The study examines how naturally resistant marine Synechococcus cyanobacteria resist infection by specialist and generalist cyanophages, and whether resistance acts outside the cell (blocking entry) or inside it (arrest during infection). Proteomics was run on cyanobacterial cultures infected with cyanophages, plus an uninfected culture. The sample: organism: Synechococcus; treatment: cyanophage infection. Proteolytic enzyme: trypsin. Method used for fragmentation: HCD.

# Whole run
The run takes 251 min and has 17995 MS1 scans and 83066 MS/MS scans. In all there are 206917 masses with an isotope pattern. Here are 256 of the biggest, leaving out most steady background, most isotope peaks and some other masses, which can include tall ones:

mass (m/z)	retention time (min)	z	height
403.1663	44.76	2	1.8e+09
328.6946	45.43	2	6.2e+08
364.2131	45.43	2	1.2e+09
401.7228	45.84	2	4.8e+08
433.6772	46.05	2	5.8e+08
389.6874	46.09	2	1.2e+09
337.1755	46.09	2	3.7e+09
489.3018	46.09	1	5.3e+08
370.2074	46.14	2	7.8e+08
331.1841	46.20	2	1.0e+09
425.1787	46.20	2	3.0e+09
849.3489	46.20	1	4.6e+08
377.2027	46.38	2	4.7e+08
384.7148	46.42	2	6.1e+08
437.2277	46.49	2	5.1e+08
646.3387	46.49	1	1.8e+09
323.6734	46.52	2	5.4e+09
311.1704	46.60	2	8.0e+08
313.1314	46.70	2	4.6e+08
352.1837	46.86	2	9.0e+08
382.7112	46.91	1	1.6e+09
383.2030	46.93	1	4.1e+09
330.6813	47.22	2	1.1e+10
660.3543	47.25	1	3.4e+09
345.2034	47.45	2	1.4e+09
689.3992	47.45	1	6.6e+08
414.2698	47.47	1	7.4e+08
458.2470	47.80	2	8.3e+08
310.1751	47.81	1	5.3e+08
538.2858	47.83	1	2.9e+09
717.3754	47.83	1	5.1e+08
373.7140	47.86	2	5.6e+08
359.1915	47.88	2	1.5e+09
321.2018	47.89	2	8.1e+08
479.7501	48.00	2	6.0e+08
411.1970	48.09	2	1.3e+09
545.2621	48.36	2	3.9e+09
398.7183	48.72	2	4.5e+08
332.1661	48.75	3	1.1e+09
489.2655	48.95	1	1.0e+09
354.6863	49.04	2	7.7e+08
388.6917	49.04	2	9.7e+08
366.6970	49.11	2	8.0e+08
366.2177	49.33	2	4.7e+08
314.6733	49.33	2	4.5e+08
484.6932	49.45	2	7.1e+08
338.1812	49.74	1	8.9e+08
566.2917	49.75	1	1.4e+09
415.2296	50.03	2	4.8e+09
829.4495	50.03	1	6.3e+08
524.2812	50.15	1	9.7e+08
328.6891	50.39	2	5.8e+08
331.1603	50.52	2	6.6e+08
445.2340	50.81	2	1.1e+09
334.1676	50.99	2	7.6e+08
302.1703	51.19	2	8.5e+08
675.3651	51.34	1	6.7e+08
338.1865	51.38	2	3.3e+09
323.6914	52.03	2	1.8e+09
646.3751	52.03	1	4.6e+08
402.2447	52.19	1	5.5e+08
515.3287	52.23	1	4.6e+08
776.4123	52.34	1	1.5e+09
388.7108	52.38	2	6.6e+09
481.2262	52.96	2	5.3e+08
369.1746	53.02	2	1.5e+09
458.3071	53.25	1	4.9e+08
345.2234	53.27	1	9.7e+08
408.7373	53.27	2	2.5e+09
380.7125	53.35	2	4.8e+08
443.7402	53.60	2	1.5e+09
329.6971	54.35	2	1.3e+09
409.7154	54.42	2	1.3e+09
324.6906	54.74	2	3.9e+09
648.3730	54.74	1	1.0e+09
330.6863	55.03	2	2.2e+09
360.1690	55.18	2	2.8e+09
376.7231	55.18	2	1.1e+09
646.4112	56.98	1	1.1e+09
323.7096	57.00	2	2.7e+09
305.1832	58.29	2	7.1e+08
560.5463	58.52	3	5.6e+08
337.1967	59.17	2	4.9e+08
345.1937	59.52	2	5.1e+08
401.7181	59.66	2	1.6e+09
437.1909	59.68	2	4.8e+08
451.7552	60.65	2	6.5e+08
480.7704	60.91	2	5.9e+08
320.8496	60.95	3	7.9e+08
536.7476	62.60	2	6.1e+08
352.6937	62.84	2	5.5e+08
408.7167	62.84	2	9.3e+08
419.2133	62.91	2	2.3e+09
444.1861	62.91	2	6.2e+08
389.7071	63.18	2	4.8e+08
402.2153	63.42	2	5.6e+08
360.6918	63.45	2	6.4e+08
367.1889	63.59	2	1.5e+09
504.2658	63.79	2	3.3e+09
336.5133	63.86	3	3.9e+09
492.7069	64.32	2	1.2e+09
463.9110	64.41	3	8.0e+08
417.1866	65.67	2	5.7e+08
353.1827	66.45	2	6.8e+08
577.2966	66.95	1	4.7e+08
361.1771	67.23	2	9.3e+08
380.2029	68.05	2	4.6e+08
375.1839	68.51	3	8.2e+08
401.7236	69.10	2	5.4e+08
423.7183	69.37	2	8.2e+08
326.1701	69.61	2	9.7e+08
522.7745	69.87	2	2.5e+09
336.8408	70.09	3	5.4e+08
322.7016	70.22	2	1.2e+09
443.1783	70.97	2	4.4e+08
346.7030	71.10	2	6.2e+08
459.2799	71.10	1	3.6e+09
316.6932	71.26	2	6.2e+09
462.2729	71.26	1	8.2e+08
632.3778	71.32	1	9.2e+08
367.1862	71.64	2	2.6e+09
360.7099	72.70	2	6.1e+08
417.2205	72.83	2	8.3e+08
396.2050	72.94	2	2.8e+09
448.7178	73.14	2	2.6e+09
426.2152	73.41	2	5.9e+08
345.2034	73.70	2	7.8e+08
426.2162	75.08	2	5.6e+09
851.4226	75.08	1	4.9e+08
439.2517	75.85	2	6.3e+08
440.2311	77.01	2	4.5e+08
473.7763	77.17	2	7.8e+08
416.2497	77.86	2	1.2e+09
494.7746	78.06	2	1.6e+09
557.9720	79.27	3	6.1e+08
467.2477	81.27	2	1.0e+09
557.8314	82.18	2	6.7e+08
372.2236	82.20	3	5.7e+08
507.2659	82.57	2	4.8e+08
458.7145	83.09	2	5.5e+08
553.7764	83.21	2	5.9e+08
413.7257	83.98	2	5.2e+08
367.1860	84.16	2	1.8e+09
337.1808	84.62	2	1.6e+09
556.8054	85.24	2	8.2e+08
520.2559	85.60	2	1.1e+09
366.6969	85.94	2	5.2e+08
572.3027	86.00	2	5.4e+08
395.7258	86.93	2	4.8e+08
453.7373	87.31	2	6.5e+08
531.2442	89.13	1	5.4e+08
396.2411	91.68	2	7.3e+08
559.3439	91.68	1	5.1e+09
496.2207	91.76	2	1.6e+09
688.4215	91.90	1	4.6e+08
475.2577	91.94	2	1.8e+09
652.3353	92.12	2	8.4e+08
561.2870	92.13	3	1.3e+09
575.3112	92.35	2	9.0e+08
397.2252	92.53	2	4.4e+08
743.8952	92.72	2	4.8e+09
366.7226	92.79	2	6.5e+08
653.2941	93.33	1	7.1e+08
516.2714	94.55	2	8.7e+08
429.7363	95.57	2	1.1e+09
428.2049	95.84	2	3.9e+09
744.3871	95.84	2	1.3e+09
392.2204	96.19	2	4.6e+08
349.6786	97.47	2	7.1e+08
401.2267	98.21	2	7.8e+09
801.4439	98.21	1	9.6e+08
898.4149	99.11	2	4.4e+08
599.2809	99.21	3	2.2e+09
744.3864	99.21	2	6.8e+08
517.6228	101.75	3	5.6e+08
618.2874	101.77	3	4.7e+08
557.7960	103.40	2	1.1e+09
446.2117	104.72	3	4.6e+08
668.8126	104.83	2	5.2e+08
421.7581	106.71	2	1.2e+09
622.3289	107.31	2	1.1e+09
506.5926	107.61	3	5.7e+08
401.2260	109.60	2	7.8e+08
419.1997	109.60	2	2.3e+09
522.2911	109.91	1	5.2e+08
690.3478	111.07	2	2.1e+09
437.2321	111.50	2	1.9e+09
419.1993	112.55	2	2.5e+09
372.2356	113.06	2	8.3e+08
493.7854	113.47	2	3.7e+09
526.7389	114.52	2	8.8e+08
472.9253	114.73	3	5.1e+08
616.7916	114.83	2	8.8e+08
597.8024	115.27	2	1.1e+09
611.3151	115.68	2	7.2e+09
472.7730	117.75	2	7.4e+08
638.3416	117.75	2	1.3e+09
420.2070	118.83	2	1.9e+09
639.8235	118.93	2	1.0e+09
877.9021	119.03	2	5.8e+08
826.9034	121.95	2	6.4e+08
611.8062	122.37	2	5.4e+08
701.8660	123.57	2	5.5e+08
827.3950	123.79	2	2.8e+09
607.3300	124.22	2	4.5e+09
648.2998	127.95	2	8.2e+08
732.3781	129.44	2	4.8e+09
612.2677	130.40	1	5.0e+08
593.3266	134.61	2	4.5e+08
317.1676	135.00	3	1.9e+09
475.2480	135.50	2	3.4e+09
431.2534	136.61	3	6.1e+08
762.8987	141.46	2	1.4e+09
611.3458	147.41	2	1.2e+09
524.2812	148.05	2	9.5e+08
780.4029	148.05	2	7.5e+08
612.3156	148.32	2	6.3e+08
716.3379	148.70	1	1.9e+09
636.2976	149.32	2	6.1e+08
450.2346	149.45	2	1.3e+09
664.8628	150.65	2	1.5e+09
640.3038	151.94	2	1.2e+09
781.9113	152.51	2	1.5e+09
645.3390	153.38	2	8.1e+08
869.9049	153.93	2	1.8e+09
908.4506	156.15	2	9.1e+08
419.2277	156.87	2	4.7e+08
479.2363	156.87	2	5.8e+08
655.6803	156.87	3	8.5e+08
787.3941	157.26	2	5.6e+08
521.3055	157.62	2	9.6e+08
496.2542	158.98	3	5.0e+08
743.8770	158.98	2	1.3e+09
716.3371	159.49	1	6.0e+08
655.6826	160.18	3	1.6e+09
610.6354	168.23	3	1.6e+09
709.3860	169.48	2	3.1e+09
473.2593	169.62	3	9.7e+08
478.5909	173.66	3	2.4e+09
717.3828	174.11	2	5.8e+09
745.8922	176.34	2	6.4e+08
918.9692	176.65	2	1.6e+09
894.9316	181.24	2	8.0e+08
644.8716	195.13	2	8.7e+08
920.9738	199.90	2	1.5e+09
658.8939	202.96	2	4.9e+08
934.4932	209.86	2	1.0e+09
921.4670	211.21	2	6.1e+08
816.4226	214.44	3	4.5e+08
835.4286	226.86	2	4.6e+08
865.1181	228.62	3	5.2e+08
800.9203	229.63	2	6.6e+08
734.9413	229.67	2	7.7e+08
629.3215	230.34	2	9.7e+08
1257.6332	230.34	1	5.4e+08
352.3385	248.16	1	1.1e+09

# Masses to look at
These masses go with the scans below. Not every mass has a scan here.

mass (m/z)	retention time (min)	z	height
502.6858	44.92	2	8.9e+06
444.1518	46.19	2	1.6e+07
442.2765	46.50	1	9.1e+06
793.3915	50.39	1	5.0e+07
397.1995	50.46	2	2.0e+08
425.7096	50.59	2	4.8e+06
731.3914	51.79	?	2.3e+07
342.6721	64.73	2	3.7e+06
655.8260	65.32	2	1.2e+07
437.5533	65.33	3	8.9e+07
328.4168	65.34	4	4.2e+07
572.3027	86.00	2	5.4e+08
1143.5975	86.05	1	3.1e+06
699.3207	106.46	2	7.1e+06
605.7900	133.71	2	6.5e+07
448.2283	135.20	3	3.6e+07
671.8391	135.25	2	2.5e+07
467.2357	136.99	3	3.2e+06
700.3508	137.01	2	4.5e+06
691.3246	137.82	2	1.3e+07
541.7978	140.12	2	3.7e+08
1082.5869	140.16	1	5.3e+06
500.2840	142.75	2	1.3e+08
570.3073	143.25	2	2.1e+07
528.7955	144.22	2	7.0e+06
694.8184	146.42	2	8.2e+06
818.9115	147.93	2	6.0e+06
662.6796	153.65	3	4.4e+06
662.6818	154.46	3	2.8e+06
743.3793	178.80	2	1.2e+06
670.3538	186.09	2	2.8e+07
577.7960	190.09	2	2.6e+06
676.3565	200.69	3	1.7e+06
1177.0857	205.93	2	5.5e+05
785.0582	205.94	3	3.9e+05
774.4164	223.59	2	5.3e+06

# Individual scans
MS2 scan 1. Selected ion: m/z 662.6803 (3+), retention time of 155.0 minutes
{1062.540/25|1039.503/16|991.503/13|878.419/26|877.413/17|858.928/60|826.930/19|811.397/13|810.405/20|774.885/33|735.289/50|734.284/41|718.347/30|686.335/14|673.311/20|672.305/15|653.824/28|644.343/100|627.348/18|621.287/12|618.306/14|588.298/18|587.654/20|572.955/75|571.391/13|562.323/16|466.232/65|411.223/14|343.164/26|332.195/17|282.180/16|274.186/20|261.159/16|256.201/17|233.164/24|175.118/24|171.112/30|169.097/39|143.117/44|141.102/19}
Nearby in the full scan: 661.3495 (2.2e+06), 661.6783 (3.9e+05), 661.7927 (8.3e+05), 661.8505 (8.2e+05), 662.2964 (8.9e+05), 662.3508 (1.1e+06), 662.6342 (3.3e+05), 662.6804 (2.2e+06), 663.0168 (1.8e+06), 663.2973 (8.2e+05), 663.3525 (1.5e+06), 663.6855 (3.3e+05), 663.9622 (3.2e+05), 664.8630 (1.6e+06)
Explained peaks: {"572.955": "y16^3", "858.928": "y16^2", "143.117": "a2", "774.885": "y14^2", "171.112": "b2", "718.347": "y13^2", "653.824": "y12^2", "175.118": "y1", "274.186": "y2", "810.405": "y15^2", "826.930": "y16-64^2", "282.180": "int. PAI", "618.306": "y11^2", "411.223": "int. PAIE"}
Peptide call: GLVPAIEAADAM(ox)TK(cam)AAEVR
Match confidence: 0.50
Next best: GLVPAIEAADAM(ox)TKAAE(cam)VR (0.10); GLVPAIEAAD(cam)AM(ox)TKAAEVR (0.10)
The fragments leave the site open.

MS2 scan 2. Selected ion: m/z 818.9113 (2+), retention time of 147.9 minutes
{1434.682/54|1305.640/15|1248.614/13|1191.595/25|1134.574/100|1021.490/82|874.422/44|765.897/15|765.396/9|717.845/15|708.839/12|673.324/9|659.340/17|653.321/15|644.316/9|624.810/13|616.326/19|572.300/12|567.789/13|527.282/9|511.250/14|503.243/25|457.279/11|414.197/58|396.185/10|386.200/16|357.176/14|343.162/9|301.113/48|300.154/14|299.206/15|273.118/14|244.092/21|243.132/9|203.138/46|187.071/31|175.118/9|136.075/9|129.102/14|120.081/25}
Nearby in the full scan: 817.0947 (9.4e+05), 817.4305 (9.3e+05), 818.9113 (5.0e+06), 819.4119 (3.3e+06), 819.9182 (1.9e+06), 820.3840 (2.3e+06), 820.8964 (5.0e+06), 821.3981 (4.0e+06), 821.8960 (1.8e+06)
Explained peaks: {"1134.574": "b12", "1021.490": "b11", "1434.682": "b16", "301.113": "int. GGGE", "203.138": "y2", "874.422": "b10", "187.071": "int. AD", "503.243": "y6", "120.081": "immonium F", "1191.595": "b13", "244.092": "int. GGE", "616.326": "y7", "659.340": "b7", "299.206": "b3", "717.845": "b16^2", "1305.640": "b15", "653.321": "b15^2", "357.176": "int. GGEL", "300.154": "int. GEL", "511.250": "b11^2", "567.789": "b12^2", "1248.614": "b14", "624.810": "b14^2", "572.300": "b6", "708.839": "b16-18^2", "457.279": "b5", "243.132": "int. EL", "644.316": "b15-18^2"}
Peptide call: KAVSADSSGAFIGGGELA
Match confidence: 0.99

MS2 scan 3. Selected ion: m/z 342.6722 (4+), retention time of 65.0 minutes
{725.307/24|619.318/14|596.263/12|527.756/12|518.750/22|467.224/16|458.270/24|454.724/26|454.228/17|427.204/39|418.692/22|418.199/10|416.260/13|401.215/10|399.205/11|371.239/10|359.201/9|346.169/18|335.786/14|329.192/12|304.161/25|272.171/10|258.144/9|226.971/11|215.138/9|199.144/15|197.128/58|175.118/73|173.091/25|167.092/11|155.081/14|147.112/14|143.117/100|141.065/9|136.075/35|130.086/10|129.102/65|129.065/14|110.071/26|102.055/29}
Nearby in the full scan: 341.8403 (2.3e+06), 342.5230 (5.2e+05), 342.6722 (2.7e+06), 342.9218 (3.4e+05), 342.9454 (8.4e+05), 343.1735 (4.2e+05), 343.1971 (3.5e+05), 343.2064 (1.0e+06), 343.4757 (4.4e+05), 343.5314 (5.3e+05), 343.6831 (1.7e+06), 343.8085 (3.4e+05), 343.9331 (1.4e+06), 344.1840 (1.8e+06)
Explained peaks: {"129.102": "y1-18", "427.204": "b7-18^2", "136.075": "immonium Y", "102.055": "a1", "454.724": "y7-17^2", "110.071": "immonium H", "518.750": "y8-18^2", "147.112": "y1", "527.756": "y8^2", "399.205": "y6^2", "130.086": "y1-17", "215.138": "a2"}
Peptide call: ELAEQHYGVH(cam)K
Match confidence: 0.20
Next best: ELAEQH(cam)YGVHK (0.20)
The fragments leave the site open.

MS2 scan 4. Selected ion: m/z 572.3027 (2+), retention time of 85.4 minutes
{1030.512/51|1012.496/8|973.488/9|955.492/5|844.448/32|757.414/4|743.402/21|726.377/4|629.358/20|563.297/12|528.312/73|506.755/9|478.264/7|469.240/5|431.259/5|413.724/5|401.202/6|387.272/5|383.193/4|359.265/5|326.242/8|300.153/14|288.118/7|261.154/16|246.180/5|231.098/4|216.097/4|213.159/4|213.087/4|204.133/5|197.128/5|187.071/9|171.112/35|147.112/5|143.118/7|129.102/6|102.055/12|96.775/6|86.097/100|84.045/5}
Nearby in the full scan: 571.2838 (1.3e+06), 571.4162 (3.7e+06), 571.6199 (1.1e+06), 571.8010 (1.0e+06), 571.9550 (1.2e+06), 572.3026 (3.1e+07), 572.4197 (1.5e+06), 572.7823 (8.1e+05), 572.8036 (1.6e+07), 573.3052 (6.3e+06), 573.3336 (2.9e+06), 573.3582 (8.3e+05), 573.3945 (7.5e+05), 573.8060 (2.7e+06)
Explained peaks: {"86.097": "immonium L/I", "528.312": "y6", "1030.512": "y11", "171.112": "b2", "844.448": "y9", "743.402": "y8", "629.358": "y7", "261.154": "y3", "300.153": "b3", "102.055": "immonium E", "563.297": "p-18^2", "506.755": "y11-18^2", "973.488": "y10", "187.071": "int. GE", "1012.496": "y11-18", "288.118": "int. GET", "143.118": "a2", "129.102": "y1-18", "401.202": "b4", "413.724": "y9-18^2", "204.133": "y2", "431.259": "y5", "147.112": "y1", "84.045": "immonium E-18", "231.098": "int. ET", "216.097": "int. TN", "726.377": "y8-17", "383.193": "b4-18", "213.087": "int. ET-18"}
Peptide call: IGETNTPGLGGK
Match confidence: 0.99

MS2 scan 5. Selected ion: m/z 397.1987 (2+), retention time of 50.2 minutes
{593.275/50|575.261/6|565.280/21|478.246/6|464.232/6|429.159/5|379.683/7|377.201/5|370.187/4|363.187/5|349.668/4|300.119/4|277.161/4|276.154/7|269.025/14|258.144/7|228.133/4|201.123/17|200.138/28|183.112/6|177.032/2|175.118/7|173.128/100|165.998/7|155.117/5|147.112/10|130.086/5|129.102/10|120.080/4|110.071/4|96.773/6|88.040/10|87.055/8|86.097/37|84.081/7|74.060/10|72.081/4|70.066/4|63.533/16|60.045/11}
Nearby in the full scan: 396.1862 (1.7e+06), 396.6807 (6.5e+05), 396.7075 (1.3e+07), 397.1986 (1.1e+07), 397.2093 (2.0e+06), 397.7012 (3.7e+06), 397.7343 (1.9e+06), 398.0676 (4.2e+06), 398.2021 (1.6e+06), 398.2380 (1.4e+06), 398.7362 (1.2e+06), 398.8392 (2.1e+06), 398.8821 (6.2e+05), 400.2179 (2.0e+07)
Explained peaks: {"173.128": "a2", "593.275": "y5", "86.097": "immonium L/I", "201.123": "b2", "60.045": "a1", "147.112": "y1", "74.060": "immonium T", "129.102": "y1-18", "88.040": "immonium D", "84.081": "immonium K-17", "258.144": "y2-18", "276.154": "y2", "575.261": "y5-18", "478.246": "y4", "183.112": "b2-18", "377.201": "y3", "130.086": "y1-17"}
Peptide call: SLDTTEK
Match confidence: 0.99

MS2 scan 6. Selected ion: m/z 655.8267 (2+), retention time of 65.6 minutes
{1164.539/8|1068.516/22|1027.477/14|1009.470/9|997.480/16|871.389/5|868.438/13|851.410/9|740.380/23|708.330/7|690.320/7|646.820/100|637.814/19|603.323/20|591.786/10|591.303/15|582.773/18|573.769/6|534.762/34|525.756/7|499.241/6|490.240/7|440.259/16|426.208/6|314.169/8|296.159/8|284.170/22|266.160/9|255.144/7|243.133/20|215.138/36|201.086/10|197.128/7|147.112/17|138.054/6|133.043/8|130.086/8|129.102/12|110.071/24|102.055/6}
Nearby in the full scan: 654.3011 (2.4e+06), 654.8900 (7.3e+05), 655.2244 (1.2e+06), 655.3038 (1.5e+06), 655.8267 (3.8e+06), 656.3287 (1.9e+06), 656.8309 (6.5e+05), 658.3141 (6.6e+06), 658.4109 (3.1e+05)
Explained peaks: {"646.820": "p-18^2", "215.138": "a2", "534.762": "y9^2", "110.071": "immonium H", "740.380": "y6", "284.170": "y2", "1068.516": "y9", "603.323": "y5", "243.133": "b2", "582.773": "b10^2", "147.112": "y1", "997.480": "y8", "440.259": "y4", "591.303": "y10^2", "1027.477": "b9", "868.438": "y7", "129.102": "y1-18", "201.086": "int. AE", "266.160": "y2-18", "1009.470": "b9-18", "851.410": "y7-17", "1164.539": "b10", "296.159": "b3-18", "130.086": "y1-17", "314.169": "b3", "690.320": "b6-18", "525.756": "y9-18^2", "708.330": "b6", "490.240": "y8-18^2", "102.055": "a1", "499.241": "y8^2", "426.208": "y7-17^2", "573.769": "b10-18^2", "871.389": "b7"}
Peptide call: ELAEQHYGVHK
Match confidence: 0.99

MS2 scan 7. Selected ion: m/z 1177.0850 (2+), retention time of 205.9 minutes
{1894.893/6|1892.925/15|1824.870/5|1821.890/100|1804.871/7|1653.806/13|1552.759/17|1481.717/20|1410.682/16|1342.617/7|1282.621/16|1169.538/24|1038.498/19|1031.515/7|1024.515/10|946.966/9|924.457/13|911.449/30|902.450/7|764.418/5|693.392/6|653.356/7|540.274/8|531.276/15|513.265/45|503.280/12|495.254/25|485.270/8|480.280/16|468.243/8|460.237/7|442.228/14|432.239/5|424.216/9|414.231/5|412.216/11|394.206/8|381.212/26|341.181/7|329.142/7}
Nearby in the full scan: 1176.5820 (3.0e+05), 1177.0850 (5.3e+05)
Explained peaks: {"1821.890": "y17", "513.265": "b6-18", "911.449": "y17^2", "381.212": "y3", "1169.538": "y10", "1481.717": "y13", "1038.498": "y9", "1552.759": "y14", "1282.621": "y11", "1410.682": "y12", "480.280": "y4", "1892.925": "y18", "531.276": "b6", "442.228": "b5-18", "1653.806": "y15", "924.457": "y8", "503.280": "a6", "412.216": "int. PATAA", "946.966": "y18^2", "540.274": "int. PATAAQ", "460.237": "b5", "1804.871": "y17-17", "902.450": "y17-18^2", "341.181": "int. APAT", "329.142": "b4-18", "693.392": "y6"}
Peptide call: TGTSLAPATAAQLMNC(cam)ANVVSFK picked at isotope +1
Match confidence: 0.99

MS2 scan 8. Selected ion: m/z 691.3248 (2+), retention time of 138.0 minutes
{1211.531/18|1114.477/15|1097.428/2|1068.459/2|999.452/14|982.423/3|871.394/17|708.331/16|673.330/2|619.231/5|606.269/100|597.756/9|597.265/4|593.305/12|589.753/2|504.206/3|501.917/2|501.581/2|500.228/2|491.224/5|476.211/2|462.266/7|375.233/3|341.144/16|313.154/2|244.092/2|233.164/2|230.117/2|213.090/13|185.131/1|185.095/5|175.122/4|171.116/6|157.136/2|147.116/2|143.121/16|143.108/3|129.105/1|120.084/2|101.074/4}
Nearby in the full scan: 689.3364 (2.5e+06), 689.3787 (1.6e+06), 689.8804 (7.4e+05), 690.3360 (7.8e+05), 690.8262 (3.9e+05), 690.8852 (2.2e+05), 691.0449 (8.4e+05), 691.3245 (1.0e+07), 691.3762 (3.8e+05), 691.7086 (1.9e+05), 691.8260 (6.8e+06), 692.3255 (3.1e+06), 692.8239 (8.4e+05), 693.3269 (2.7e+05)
Explained peaks: {"606.269": "y10^2", "1211.531": "y10", "871.394": "y7", "341.144": "int. PDQ", "708.331": "y6", "1114.477": "y9", "999.452": "y8", "593.305": "y5", "597.756": "y10-17^2", "462.266": "y4", "619.231": "int. PDQYD", "491.224": "y8-18^2", "597.265": "y10-18^2", "375.233": "y3", "504.206": "int. PDQY", "982.423": "y8-17", "244.092": "int. DQ", "500.228": "y8^2"}
Peptide call: AVPDQYDMSSLR
Match confidence: 0.99

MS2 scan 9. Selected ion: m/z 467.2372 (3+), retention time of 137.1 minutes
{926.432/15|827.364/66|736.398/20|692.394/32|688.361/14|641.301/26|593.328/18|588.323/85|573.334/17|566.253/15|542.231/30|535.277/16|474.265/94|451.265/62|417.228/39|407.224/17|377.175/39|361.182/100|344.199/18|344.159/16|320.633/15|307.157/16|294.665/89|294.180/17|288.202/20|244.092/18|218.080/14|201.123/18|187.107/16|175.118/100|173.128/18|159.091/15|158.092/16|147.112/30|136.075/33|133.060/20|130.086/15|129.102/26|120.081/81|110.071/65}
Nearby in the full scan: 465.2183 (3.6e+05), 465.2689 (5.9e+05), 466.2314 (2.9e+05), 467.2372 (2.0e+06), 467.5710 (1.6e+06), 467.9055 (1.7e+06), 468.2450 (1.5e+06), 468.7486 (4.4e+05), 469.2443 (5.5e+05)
Explained peaks: {"361.182": "y3", "175.118": "y1", "474.265": "y4", "120.081": "immonium F", "827.364": "b7", "110.071": "immonium H", "542.231": "b4", "641.301": "b5", "573.334": "y5", "344.159": "y3-17", "158.092": "y1-17", "926.432": "b8", "688.361": "y6"}
Peptide call: AFH(cam)EVADVIADR
Match confidence: 0.40
Next best: (cam)-AFHEVADVIADR (0.20); AFHE(cam)VADVIADR (0.10)
The fragments leave the site open.

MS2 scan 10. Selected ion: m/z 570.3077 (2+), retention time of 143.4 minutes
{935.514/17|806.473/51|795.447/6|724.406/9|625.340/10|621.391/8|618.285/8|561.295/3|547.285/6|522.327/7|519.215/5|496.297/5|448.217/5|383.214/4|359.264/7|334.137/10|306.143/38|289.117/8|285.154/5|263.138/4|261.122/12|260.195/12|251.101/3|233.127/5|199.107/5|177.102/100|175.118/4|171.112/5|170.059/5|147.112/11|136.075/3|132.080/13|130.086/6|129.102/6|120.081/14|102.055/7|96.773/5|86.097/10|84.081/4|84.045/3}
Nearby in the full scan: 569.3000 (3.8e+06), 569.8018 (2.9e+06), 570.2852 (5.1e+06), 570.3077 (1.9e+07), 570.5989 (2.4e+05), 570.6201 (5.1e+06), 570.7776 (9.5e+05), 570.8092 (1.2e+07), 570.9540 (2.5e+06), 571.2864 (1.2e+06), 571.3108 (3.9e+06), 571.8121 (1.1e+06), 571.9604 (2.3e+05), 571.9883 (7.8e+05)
Explained peaks: {"177.102": "a1", "806.473": "y7", "306.143": "a2", "935.514": "y8", "120.081": "immonium F", "260.195": "y2", "147.112": "y1", "86.097": "immonium L/I", "334.137": "b2", "621.391": "y5", "618.285": "b5", "522.327": "y4", "359.264": "y3", "102.055": "immonium E", "129.102": "y1-18", "130.086": "y1-17", "285.154": "int. GQV", "448.217": "int. GQVY", "519.215": "b4", "263.138": "int. VY", "84.081": "immonium K-17", "84.045": "immonium E-18", "136.075": "immonium Y", "561.295": "p-18^2"}
Peptide call: (cam)-FEGQVYVLK
Match confidence: 0.85

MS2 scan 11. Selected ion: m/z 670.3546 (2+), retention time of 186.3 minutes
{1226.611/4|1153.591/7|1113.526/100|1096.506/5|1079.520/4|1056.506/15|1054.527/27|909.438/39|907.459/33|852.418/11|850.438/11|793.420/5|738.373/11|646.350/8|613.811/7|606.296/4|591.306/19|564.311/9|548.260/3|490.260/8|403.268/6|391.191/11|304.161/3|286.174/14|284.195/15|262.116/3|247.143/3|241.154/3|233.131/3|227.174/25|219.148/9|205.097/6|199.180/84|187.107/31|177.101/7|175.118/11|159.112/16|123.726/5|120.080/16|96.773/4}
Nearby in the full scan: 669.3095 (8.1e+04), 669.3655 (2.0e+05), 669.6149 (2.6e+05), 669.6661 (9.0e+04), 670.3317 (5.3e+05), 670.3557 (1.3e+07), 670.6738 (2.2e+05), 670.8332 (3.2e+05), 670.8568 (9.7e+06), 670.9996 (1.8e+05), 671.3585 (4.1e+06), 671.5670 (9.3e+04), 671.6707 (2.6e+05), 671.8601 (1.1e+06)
Explained peaks: {"907.459": "y9", "187.107": "b2", "1054.527": "y10", "159.112": "a2", "120.080": "immonium F", "286.174": "b3", "850.438": "y8", "175.118": "y1", "852.418": "b9", "646.350": "y6", "490.260": "b5", "1153.591": "y11", "793.420": "y7", "262.116": "int. FGG"}
Peptide call: SVVFGGFSAEALR
Match confidence: 0.99

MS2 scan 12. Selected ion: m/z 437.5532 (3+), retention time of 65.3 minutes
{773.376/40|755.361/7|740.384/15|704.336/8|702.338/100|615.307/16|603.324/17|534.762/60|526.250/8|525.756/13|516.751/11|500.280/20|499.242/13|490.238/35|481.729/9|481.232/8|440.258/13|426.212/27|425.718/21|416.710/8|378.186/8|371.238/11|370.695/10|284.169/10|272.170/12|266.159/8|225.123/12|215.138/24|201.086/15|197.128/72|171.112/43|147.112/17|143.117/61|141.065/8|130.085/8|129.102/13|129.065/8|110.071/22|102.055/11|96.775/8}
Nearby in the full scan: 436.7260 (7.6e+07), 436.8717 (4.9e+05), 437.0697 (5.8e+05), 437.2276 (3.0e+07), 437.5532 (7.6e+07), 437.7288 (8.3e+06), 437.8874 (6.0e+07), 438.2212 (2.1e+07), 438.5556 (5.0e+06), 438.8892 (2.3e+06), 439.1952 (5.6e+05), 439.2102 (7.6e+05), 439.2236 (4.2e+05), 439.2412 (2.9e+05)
The same neutral mass as scan 6, in a different charge state and at about the same time. Recurring here: scan 6's y1, y2, y4, y5, y6, y8^2 and y9^2.
Explained peaks: {"534.762": "y9^2", "490.238": "y8-18^2", "426.212": "y7-17^2", "215.138": "a2", "110.071": "immonium H", "603.324": "y5", "147.112": "y1", "740.384": "y6", "440.258": "y4", "499.242": "y8^2", "129.102": "y1-18", "525.756": "y9-18^2", "225.123": "b2-18", "102.055": "a1", "370.695": "y6^2", "284.169": "y2", "130.085": "y1-17", "266.159": "y2-18", "526.250": "y9-17^2"}
Peptide call: ELAEQHYGVHK
Match confidence: 0.99

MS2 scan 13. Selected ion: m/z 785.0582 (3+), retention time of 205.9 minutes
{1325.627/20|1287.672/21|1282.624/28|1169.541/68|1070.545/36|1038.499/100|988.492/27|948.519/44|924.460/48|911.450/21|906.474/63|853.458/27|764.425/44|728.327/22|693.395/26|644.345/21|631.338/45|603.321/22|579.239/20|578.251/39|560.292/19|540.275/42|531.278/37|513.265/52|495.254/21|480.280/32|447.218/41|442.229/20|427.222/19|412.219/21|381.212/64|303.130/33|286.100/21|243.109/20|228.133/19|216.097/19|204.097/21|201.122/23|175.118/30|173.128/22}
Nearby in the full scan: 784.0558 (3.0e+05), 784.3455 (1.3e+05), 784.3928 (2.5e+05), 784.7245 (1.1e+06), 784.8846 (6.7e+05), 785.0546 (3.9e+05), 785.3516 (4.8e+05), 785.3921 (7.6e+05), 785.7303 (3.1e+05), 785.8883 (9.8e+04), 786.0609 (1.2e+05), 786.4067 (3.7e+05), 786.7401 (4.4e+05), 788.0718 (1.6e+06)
Explained peaks: {"1038.499": "y9", "1169.541": "y10", "381.212": "y3", "513.265": "b6-18", "924.460": "y8", "764.425": "y7", "540.275": "int. PATAAQ", "531.278": "b6", "1070.545": "b12", "480.280": "y4", "1282.624": "y11", "693.395": "y6", "201.122": "int. SL", "173.128": "int. SL-28", "412.219": "int. PATAA", "911.450": "y17^2", "442.229": "b5-18"}
Peptide call: TGTSLAPATAAQLMNC(cam)ANVVSFK picked at isotope +1
Match confidence: 0.90

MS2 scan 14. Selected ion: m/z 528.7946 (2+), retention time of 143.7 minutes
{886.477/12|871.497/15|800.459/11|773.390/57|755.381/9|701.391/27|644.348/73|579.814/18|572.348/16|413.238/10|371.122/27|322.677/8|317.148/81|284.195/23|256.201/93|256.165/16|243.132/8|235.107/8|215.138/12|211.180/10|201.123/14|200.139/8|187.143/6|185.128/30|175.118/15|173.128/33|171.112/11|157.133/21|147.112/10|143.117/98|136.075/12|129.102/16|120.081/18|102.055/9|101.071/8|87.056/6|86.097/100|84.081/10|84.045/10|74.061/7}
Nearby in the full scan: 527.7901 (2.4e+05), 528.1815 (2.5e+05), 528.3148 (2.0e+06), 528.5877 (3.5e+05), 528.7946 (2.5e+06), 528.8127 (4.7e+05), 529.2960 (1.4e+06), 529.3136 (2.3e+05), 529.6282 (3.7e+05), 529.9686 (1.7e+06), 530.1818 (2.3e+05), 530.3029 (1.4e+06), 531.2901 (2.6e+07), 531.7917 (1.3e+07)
Explained peaks: {"86.097": "immonium L/I", "143.117": "a1", "256.201": "a2", "644.348": "y6", "773.390": "y7", "284.195": "b2", "120.081": "immonium F", "886.477": "y8", "215.138": "int. IE-28", "171.112": "b1", "413.238": "b3", "84.045": "immonium E-18", "755.381": "y7-18", "102.055": "immonium E", "243.132": "int. IE", "322.677": "y6^2"}
Peptide call: (cam)-LIEPAGFRP
Match confidence: 0.35

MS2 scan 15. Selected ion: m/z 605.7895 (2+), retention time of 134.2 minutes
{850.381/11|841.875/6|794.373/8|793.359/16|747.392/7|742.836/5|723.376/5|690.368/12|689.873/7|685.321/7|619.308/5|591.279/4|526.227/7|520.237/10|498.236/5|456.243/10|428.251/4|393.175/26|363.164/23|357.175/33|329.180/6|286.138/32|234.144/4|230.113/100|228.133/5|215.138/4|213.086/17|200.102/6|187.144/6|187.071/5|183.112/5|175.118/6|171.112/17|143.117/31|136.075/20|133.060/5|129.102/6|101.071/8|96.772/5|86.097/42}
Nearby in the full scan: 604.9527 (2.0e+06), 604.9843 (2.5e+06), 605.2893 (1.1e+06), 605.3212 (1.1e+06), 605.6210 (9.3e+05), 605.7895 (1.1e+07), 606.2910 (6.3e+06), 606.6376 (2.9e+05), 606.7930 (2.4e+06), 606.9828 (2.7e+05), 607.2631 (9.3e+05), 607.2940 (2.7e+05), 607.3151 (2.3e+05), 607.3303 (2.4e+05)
Explained peaks: {"230.113": "y2", "357.175": "b4", "286.138": "b3", "143.117": "a2", "393.175": "y3", "363.164": "int. YAQ", "136.075": "immonium Y", "213.086": "y2-17", "171.112": "b2", "456.243": "b5", "101.071": "immonium Q", "526.227": "int. YAQY", "200.102": "int. AQ", "329.180": "a4", "187.071": "int. DA", "133.060": "y1", "619.308": "b6", "428.251": "a5"}
Peptide call: AVDAVYAQYPN
Match confidence: 0.99

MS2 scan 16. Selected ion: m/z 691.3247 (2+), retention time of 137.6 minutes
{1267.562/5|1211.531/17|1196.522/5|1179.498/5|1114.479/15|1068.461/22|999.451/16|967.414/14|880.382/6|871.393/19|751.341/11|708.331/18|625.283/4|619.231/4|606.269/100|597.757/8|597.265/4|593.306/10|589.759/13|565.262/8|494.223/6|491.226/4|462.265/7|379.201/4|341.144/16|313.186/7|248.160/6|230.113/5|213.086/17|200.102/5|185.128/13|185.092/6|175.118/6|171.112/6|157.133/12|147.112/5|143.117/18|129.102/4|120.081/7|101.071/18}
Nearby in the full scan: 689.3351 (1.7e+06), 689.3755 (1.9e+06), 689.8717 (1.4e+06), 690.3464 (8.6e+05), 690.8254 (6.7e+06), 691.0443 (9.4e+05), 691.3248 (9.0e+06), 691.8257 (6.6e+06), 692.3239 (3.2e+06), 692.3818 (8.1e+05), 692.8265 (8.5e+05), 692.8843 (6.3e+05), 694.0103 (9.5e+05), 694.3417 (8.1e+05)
The same precursor as scan 8 and at about the same time. Recurring here: that scan's y4, y5, y6, y7, y8, y9, y10 and y10^2.
Explained peaks: {"606.269": "y10^2", "871.393": "y7", "101.071": "immonium Q", "143.117": "a2", "708.331": "y6", "1211.531": "y10", "213.086": "int. PD", "999.451": "y8", "341.144": "int. PDQ", "1114.479": "y9", "593.306": "y5", "597.757": "y10-17^2", "462.265": "y4", "175.118": "y1", "185.092": "int. PD-28", "171.112": "b2", "494.223": "b5-17", "619.231": "int. PDQYD", "597.265": "y10-18^2", "491.226": "y8-18^2"}
Peptide call: AVPDQYDMSSLR
Match confidence: 0.99

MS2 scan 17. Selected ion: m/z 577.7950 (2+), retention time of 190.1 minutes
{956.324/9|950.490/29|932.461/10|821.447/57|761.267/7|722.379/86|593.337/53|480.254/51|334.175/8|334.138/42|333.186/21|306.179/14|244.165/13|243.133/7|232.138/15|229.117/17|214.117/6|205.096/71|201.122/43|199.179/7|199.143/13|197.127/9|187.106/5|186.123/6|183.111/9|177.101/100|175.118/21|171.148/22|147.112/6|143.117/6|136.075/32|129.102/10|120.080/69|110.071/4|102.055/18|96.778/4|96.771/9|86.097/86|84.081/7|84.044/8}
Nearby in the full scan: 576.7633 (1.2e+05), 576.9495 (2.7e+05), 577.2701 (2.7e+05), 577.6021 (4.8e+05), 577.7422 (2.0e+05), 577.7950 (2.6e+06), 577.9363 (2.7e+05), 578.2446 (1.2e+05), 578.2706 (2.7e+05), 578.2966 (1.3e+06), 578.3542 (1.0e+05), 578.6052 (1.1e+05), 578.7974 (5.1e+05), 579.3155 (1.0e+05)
Explained peaks: {"177.101": "a2", "86.097": "immonium L/I", "722.379": "y6", "205.096": "b2", "120.080": "immonium F", "821.447": "y7", "593.337": "y5", "480.254": "y4", "201.122": "int. EV-28", "334.138": "b3", "950.490": "y8", "175.118": "y1", "333.186": "y3", "102.055": "immonium E", "229.117": "int. EV", "232.138": "y2", "84.044": "immonium E-18", "243.133": "int. EL"}
Peptide call: GFEVELFTGR
Match confidence: 0.99

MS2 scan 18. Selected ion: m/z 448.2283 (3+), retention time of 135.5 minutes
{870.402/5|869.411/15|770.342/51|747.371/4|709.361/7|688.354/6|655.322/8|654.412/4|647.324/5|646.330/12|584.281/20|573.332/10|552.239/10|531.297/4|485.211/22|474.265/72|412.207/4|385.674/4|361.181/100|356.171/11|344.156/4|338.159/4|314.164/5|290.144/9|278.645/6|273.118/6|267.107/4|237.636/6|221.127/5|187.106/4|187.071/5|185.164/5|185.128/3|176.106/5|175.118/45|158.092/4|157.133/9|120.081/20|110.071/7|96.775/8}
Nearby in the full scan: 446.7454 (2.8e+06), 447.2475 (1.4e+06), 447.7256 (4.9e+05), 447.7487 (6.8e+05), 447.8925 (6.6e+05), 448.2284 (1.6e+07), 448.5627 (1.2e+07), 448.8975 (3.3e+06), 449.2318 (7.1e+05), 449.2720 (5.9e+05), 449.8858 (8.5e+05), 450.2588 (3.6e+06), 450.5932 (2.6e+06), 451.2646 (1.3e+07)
Explained peaks: {"361.181": "y3", "474.265": "y4", "770.342": "b7", "175.118": "y1", "485.211": "b4", "120.081": "immonium F", "584.281": "b5", "869.411": "b8", "356.171": "b3", "573.332": "y5", "157.133": "int. IA-28", "290.144": "y2", "655.322": "b6", "110.071": "immonium H", "237.636": "y4^2", "688.354": "y6", "273.118": "y2-17", "187.071": "int. AD", "158.092": "y1-17", "338.159": "b3-18", "344.156": "y3-17", "267.107": "int. HE", "385.674": "b7^2", "185.128": "int. IA"}
Peptide call: AFHEVADVIADR
Match confidence: 0.99

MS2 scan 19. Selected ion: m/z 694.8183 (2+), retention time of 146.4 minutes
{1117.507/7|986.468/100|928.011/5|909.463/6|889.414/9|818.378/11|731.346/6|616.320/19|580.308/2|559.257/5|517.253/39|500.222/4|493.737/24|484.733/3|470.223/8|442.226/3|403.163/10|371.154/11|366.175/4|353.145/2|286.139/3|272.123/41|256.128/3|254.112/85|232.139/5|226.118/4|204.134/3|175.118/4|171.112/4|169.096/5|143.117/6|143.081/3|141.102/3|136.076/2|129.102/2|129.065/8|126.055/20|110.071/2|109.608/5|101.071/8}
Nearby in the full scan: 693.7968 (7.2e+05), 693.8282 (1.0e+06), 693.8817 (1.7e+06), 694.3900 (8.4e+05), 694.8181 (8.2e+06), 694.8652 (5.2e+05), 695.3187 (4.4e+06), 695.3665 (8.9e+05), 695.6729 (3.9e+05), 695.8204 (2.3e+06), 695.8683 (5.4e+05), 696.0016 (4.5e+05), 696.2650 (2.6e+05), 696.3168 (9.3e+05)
Explained peaks: {"986.468": "y10", "254.112": "b2-18", "272.123": "b2", "517.253": "y5", "493.737": "y10^2", "616.320": "y6", "818.378": "y8", "371.154": "int. PASD", "403.163": "b3", "889.414": "y9", "101.071": "immonium Q", "470.223": "int. PASDV", "1117.507": "y11", "731.346": "y7", "232.139": "y2", "169.096": "int. PA", "559.257": "y11^2", "175.118": "y1", "366.175": "y7^2", "484.733": "y10-18^2", "141.102": "int. PA-28", "256.128": "int. PAS"}
Peptide call: (ac)-TQMPASDVPGMGR
Match confidence: 0.99

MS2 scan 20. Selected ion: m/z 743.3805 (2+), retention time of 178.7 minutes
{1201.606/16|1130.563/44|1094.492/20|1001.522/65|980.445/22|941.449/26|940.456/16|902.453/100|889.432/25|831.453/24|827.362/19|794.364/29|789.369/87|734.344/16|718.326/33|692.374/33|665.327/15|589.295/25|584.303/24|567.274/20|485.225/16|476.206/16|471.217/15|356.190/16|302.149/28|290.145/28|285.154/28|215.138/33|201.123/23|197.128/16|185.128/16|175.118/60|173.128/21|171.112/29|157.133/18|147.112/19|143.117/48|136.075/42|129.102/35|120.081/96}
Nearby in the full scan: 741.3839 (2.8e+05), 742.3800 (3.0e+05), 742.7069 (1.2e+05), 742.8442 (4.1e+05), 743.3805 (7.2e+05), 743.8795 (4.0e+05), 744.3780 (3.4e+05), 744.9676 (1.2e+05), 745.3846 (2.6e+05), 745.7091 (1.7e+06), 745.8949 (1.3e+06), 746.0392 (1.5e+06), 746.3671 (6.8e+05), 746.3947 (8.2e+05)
Explained peaks: {"902.453": "y8", "789.369": "y7", "1001.522": "y9", "175.118": "y1", "143.117": "a2", "1130.563": "y10", "718.326": "y6", "171.112": "b2", "285.154": "b3", "290.145": "y2", "589.295": "y5", "584.303": "b6", "567.274": "b6-17", "157.133": "int. IA-28", "356.190": "b4", "476.206": "y4", "185.128": "int. IA", "1201.606": "y11"}
Peptide call: IGNAEVIAELADDR
Match confidence: 0.99

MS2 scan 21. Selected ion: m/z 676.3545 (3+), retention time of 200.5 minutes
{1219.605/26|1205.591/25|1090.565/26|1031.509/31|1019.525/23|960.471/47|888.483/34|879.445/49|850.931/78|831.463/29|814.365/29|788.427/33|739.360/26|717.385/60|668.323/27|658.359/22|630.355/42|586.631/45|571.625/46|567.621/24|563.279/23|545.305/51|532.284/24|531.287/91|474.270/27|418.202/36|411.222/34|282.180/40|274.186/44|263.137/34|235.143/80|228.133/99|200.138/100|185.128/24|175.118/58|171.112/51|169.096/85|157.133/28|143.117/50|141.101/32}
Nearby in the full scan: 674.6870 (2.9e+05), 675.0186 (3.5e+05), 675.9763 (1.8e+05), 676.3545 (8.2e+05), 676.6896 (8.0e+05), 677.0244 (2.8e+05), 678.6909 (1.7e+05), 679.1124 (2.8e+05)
Explained peaks: {"175.118": "y1", "171.112": "b2", "545.305": "y5", "143.117": "a2", "879.445": "y16^2", "586.631": "y16^3", "274.186": "y2", "888.483": "y7", "474.270": "y4", "1090.565": "y9", "1205.591": "y10", "1019.525": "y8"}
Peptide call: GLVPAIEAADAMTK(glut)AAEVR
Match confidence: 0.80

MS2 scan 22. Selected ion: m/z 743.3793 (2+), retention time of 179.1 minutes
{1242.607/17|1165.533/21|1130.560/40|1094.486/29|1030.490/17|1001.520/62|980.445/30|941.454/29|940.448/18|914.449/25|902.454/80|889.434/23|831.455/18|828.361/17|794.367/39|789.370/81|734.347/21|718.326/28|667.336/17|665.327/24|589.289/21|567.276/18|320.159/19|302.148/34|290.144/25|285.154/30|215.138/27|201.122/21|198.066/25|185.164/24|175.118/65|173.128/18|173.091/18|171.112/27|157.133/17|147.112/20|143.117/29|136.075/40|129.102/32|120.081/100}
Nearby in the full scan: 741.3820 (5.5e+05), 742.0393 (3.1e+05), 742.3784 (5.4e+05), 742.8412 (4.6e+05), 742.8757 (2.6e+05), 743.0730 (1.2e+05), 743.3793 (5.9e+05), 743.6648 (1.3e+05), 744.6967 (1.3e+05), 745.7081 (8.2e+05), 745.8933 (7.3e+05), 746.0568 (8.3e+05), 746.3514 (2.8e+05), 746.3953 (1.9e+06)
Same precursor as scan 20 and at about the same time. Recurring here: that scan's y1, y2, y5, y6, y7, y8, y9 and y10.
Explained peaks: {"789.370": "y7", "902.454": "y8", "175.118": "y1", "1001.520": "y9", "1130.560": "y10", "285.154": "b3", "143.117": "a2", "718.326": "y6", "171.112": "b2", "290.144": "y2", "589.289": "y5", "567.276": "b6-17"}
Peptide call: IGNAEVIAELADDR
Match confidence: 0.99

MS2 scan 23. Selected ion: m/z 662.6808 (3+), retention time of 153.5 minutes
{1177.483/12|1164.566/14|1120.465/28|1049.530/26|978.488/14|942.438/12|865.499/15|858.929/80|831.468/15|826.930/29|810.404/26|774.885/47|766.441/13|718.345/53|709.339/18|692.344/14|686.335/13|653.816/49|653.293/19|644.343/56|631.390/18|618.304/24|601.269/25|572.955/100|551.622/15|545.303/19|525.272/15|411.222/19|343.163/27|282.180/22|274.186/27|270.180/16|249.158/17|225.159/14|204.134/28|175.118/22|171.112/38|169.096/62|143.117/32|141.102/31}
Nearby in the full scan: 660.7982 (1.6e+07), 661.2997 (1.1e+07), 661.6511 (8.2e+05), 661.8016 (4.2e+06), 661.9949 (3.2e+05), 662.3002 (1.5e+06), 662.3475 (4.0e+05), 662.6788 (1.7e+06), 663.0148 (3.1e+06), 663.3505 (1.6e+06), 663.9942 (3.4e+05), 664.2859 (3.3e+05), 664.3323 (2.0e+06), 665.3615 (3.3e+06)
Explained peaks: {"572.955": "y16^3", "858.929": "y16^2", "169.096": "int. PA", "718.345": "y13^2", "653.816": "y12^2", "774.885": "y14^2", "171.112": "b2", "143.117": "a2", "141.102": "int. PA-28", "826.930": "y16-64^2", "274.186": "y2", "810.404": "y15^2", "1049.530": "y9", "618.304": "y11^2", "175.118": "y1", "282.180": "int. PAI", "411.222": "int. PAIE", "545.303": "y5", "709.339": "y13-18^2", "270.180": "b3", "525.272": "y9^2", "831.468": "y7", "1164.566": "y10"}
Peptide call: GLVPAIEAADAM(ox)TK(cam)AAEVR
Match confidence: 0.70

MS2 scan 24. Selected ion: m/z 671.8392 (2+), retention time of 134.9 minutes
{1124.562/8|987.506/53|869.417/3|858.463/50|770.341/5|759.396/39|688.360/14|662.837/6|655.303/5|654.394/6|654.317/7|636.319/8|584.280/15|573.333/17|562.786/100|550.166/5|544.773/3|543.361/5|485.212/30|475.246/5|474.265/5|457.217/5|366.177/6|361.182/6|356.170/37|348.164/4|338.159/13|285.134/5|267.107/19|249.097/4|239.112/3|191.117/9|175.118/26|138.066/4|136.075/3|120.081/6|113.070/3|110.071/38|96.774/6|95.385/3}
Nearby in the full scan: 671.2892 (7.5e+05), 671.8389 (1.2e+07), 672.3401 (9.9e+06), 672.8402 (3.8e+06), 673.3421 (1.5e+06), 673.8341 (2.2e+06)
The same neutral mass as scan 18, in a different charge state. The peaks in common include scan 18's b5, b7, b8, y1, y3, y4, y5 and y6.
Explained peaks: {"562.786": "y10^2", "987.506": "y9", "858.463": "y8", "759.396": "y7", "110.071": "immonium H", "356.170": "b3", "485.212": "b4", "175.118": "y1", "267.107": "int. HE", "573.333": "y5", "584.280": "b5", "688.360": "y6", "338.159": "b3-18", "191.117": "a2", "1124.562": "y10", "636.319": "y11^2", "662.837": "p-18^2", "361.182": "y3", "366.177": "int. HEV", "120.081": "immonium F", "285.134": "int. FH", "770.341": "b7", "457.217": "a4", "474.265": "y4", "249.097": "int. HE-18", "348.164": "int. HEV-18", "869.417": "b8", "239.112": "int. HE-28"}
Peptide call: AFHEVADVIADR
Match confidence: 0.99

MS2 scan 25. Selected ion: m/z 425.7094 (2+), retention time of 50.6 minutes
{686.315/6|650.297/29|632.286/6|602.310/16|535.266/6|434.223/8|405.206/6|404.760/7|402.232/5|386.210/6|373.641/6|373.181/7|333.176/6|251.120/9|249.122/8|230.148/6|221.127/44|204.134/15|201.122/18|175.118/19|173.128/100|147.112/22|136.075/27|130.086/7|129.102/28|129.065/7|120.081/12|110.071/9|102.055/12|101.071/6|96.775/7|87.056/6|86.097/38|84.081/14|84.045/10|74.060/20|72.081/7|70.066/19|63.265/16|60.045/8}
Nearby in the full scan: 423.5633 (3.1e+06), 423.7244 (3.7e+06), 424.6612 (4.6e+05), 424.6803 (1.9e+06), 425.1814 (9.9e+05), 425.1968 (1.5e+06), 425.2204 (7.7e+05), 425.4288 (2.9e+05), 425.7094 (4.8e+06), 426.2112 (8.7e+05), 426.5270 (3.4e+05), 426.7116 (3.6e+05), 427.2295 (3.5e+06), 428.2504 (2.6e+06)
Relative to scan 5, this peptide measures about 57.02 Da heavier. Recurring here: that scan's b2 and y1. Moved by the same mass: scan 5's y2 to 333.176, y3 to 434.223, y4 to 535.266, y5 to 650.297.
Explained peaks: {"173.128": "a2", "86.097": "immonium L/I", "650.297": "y5", "129.102": "y1-18", "147.112": "y1", "74.060": "immonium T", "201.122": "b2", "84.081": "immonium K-17", "60.045": "a1", "434.223": "y3", "130.086": "y1-17", "632.286": "y5-18", "535.266": "y4", "333.176": "y2"}
Peptide call: SLDTTE(cam)K
Match confidence: 0.75

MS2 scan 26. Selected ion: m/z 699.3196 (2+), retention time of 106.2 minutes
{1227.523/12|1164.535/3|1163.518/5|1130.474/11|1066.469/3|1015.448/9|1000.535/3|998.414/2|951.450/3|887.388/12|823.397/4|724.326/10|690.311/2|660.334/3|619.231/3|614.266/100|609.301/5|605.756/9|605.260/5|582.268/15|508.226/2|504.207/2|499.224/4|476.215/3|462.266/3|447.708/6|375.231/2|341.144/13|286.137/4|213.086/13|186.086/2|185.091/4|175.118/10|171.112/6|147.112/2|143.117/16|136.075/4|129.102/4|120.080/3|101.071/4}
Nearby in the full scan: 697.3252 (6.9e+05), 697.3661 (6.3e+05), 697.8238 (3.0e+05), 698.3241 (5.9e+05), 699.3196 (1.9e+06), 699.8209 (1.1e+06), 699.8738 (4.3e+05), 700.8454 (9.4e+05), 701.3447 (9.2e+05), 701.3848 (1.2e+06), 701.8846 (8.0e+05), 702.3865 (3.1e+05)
Compared with scan 8, the neutral mass is about 15.99 Da heavier. Recurring here: that scan's y3 and y4. Moved by the same mass, divided by the ion's charge: that scan's y5 to 609.301, y6 to 724.326, y7 to 887.388, y8 to 1015.448, y8^2 to 508.226.
Explained peaks: {"614.266": "y10^2", "143.117": "a2", "582.268": "y10-64^2", "341.144": "int. PDQ", "213.086": "int. PD", "1227.523": "y10", "887.388": "y7", "1130.474": "y9", "724.326": "y6", "175.118": "y1", "1015.448": "y8", "605.756": "y10-17^2", "171.112": "b2", "609.301": "y5", "605.260": "y10-18^2", "823.397": "y7-64", "185.091": "int. PD-28", "499.224": "y8-18^2", "101.071": "immonium Q", "136.075": "immonium Y", "462.266": "y4", "619.231": "int. PDQYD", "951.450": "y8-64", "1066.469": "y9-64", "504.207": "int. PDQY", "375.231": "y3", "508.226": "y8^2", "690.311": "p-18^2", "998.414": "y8-17"}
Peptide call: AVPDQYDM(ox)SSLR
Match confidence: 0.99

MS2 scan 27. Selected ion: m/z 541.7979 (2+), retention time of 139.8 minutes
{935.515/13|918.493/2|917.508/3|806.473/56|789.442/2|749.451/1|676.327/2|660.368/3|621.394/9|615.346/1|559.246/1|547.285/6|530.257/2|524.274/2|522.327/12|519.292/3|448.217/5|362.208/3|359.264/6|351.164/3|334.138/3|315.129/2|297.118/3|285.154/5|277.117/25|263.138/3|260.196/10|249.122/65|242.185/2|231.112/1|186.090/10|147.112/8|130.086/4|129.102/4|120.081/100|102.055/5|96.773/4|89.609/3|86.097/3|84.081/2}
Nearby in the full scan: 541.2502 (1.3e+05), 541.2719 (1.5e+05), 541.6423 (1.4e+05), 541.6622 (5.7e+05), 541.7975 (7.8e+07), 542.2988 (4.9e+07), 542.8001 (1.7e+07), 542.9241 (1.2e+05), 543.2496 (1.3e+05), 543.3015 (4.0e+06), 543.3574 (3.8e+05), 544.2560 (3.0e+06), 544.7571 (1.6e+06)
Relative to scan 10, this peptide measures about 57.02 Da lighter. The peaks in common include that scan's y1, y2, y3, y4, y5, y7 and y8. Shifted by that mass: that scan's b2 to 277.117.
Explained peaks: {"120.081": "immonium F", "249.122": "a2", "806.473": "y7", "277.117": "b2", "935.515": "y8", "522.327": "y4", "260.196": "y2", "621.394": "y5", "147.112": "y1", "359.264": "y3", "448.217": "int. GQVY", "285.154": "int. GQV", "102.055": "immonium E", "130.086": "y1-17", "129.102": "y1-18", "86.097": "immonium L/I", "263.138": "int. VY", "334.138": "b3", "297.118": "int. EGQ-18", "917.508": "y8-18", "362.208": "int. VYV", "789.442": "y7-17", "84.081": "immonium K-17", "315.129": "int. EGQ", "918.493": "y8-17", "242.185": "y2-18", "749.451": "y6"}
Peptide call: FEGQVYVLK
Match confidence: 0.99

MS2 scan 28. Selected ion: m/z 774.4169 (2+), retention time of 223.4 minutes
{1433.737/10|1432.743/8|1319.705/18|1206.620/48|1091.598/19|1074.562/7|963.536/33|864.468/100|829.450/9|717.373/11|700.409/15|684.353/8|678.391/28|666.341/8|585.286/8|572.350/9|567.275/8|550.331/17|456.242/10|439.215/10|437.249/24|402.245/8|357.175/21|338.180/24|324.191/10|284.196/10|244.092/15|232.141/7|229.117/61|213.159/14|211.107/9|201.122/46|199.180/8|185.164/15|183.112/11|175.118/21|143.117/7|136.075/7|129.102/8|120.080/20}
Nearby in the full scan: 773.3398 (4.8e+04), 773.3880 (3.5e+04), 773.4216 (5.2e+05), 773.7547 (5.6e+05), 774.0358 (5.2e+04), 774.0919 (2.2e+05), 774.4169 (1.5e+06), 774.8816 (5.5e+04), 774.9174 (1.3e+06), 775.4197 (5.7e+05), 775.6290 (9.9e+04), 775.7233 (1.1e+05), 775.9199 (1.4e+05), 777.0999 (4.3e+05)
Explained peaks: {"864.468": "y6", "229.117": "b2", "1206.620": "y9", "201.122": "a2", "963.536": "y7", "678.391": "y5", "437.249": "y3", "338.180": "y2", "357.175": "int. IDQ", "175.118": "y1", "1091.598": "y8", "1319.705": "y10", "550.331": "y4", "185.164": "int. VI-28", "244.092": "int. DQ", "213.159": "int. VI", "324.191": "b3-18", "456.242": "int. VIDQ", "439.215": "b4-18", "211.107": "b2-18", "585.286": "b5", "567.275": "b5-18", "666.341": "b6-18", "684.353": "b6", "136.075": "immonium Y", "1074.562": "y8-17"}
Peptide call: EVIDQVWQIVYR
Match confidence: 0.99

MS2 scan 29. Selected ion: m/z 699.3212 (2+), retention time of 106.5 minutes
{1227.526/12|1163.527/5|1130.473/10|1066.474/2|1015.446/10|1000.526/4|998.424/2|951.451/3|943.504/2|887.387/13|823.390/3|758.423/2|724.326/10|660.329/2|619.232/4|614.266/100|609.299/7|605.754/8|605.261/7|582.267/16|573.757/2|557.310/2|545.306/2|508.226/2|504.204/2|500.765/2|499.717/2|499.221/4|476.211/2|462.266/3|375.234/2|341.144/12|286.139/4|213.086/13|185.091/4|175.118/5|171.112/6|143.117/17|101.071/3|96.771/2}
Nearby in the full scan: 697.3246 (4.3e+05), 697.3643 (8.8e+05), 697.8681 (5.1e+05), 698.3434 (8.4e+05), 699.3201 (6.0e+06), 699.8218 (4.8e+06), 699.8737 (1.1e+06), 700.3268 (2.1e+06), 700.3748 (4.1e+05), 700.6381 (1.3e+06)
Same precursor as scan 26 and at about the same time. The peaks in common include scan 26's y5, y6, y7, y8, y8^2, y9, y10 and y10^2.
Explained peaks: {"614.266": "y10^2", "143.117": "a2", "582.267": "y10-64^2", "213.086": "int. PD", "887.387": "y7", "1227.526": "y10", "341.144": "int. PDQ", "724.326": "y6", "1130.473": "y9", "1015.446": "y8", "605.754": "y10-17^2", "605.261": "y10-18^2", "609.299": "y5", "171.112": "b2", "1163.527": "y10-64", "175.118": "y1", "185.091": "int. PD-28", "619.232": "int. PDQYD", "499.221": "y8-18^2", "462.266": "y4", "951.451": "y8-64", "823.390": "y7-64", "101.071": "immonium Q", "1066.474": "y9-64", "499.717": "y8-17^2", "660.329": "y6-64", "998.424": "y8-17", "508.226": "y8^2", "504.204": "int. PDQY", "375.234": "y3"}
Peptide call: AVPDQYDM(ox)SSLR
Match confidence: 0.99

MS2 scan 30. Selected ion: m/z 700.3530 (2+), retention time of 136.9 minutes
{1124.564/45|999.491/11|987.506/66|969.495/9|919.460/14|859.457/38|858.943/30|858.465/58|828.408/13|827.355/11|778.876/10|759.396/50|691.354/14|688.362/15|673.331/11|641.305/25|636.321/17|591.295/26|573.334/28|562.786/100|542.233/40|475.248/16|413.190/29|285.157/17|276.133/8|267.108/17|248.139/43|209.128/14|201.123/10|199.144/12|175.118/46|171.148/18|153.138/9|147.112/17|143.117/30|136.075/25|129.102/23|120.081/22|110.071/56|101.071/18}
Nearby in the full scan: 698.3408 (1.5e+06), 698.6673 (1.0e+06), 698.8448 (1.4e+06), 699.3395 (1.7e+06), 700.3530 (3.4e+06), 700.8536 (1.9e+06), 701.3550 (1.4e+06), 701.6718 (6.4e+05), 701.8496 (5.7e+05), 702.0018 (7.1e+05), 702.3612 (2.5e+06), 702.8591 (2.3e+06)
Relative to scan 24, the neutral mass is about 57.03 Da heavier. Recurring here: scan 24's y5, y6, y7, y8, y9, y10, y10^2 and y11^2. Moved by the same mass: scan 24's b3 to 413.190, b4 to 542.233, b5 to 641.305.
Explained peaks: {"562.786": "y10^2", "987.506": "y9", "858.465": "y8", "110.071": "immonium H", "759.396": "y7", "175.118": "y1", "1124.564": "y10", "248.139": "a2", "542.233": "b4", "413.190": "b3", "573.334": "y5", "641.305": "b5", "120.081": "immonium F", "101.071": "a1", "636.321": "y11^2", "267.108": "int. HE", "688.362": "y6", "969.495": "y9-18", "276.133": "b2"}
Peptide call: (cam)-AFHEVADVIADR
Match confidence: 0.90

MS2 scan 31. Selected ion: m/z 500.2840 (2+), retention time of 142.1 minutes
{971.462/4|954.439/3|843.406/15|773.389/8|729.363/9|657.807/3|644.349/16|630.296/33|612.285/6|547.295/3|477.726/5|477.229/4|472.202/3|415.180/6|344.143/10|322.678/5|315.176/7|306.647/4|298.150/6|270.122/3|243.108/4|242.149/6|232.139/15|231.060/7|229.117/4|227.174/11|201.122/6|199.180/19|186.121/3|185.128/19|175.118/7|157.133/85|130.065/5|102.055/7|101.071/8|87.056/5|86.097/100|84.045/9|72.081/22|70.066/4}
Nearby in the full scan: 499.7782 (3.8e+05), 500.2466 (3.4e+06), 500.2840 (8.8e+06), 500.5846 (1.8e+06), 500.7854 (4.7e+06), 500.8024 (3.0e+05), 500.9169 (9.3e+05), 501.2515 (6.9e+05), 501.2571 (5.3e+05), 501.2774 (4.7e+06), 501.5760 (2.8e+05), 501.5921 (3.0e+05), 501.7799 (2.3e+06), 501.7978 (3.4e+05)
Explained peaks: {"86.097": "immonium L/I", "199.180": "a2", "644.349": "y6", "227.174": "b2", "84.045": "immonium E-18", "773.389": "y7", "102.055": "immonium E", "322.678": "y6^2", "70.066": "immonium P", "547.295": "y5"}
Peptide call: LIEPAGFRP
Match confidence: 0.90

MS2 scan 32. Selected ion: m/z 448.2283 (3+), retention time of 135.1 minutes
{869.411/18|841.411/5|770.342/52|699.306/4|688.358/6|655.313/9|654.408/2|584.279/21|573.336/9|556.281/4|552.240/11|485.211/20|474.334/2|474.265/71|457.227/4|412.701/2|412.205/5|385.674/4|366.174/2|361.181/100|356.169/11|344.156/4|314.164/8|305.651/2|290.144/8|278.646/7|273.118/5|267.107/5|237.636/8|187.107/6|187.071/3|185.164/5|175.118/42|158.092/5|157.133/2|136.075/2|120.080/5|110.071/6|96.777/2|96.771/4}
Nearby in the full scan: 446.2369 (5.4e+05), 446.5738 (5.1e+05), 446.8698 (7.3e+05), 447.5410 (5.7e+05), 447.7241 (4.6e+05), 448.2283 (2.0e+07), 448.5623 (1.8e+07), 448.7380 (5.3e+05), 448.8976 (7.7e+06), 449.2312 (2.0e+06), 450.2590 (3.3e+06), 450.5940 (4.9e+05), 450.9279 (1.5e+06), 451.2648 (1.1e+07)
Same precursor as scan 18 and at about the same time. Shared peaks include scan 18's b8, y1, y2, y3, y4, y4^2, y5 and y6.
Explained peaks: {"361.181": "y3", "474.265": "y4", "770.342": "b7", "175.118": "y1", "584.279": "b5", "485.211": "b4", "869.411": "b8", "356.169": "b3", "655.313": "b6", "573.336": "y5", "290.144": "y2", "237.636": "y4^2", "688.358": "y6", "110.071": "immonium H", "120.080": "immonium F", "158.092": "y1-17", "267.107": "int. HE", "273.118": "y2-17", "841.411": "a8", "385.674": "b7^2", "556.281": "a5", "344.156": "y3-17", "187.071": "int. AD", "366.174": "int. HEV"}
Peptide call: AFHEVADVIADR
Match confidence: 0.99

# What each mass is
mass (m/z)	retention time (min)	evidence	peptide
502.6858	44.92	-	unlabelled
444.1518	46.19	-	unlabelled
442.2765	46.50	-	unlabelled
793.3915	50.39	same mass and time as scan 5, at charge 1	SLDTTEK
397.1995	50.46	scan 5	SLDTTEK
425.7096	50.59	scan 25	SLDTTE(cam)K (uncertain)
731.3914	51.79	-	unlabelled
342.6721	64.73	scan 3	ELAEQHYGVH(cam)K (only a guess)
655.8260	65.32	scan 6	ELAEQHYGVHK
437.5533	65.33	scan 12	ELAEQHYGVHK
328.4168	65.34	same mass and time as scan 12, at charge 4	ELAEQHYGVHK
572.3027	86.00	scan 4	IGETNTPGLGGK
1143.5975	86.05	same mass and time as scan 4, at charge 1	IGETNTPGLGGK
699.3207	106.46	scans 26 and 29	AVPDQYDM(ox)SSLR
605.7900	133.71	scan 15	AVDAVYAQYPN
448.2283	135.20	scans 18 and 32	AFHEVADVIADR
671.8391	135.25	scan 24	AFHEVADVIADR
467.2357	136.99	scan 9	AFH(cam)EVADVIADR (only a guess)
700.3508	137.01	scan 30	(cam)-AFHEVADVIADR
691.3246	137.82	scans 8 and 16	AVPDQYDMSSLR
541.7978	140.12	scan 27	FEGQVYVLK
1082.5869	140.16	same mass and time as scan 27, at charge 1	FEGQVYVLK
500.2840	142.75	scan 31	LIEPAGFRP
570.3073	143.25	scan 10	(cam)-FEGQVYVLK
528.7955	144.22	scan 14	(cam)-LIEPAGFRP (only a guess)
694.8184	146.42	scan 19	(ac)-TQMPASDVPGMGR
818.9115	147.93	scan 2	KAVSADSSGAFIGGGELA
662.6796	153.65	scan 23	GLVPAIEAADAM(ox)TK(cam)AAEVR (uncertain)
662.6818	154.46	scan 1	GLVPAIEAADAM(ox)TK(cam)AAEVR (only a guess)
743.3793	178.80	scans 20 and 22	IGNAEVIAELADDR
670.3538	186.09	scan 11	SVVFGGFSAEALR
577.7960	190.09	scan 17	GFEVELFTGR
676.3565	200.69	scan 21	GLVPAIEAADAMTK(glut)AAEVR (uncertain)
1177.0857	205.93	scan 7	TGTSLAPATAAQLMNC(cam)ANVVSFK picked at isotope +1
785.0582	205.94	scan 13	TGTSLAPATAAQLMNC(cam)ANVVSFK picked at isotope +1
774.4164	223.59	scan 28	EVIDQVWQIVYR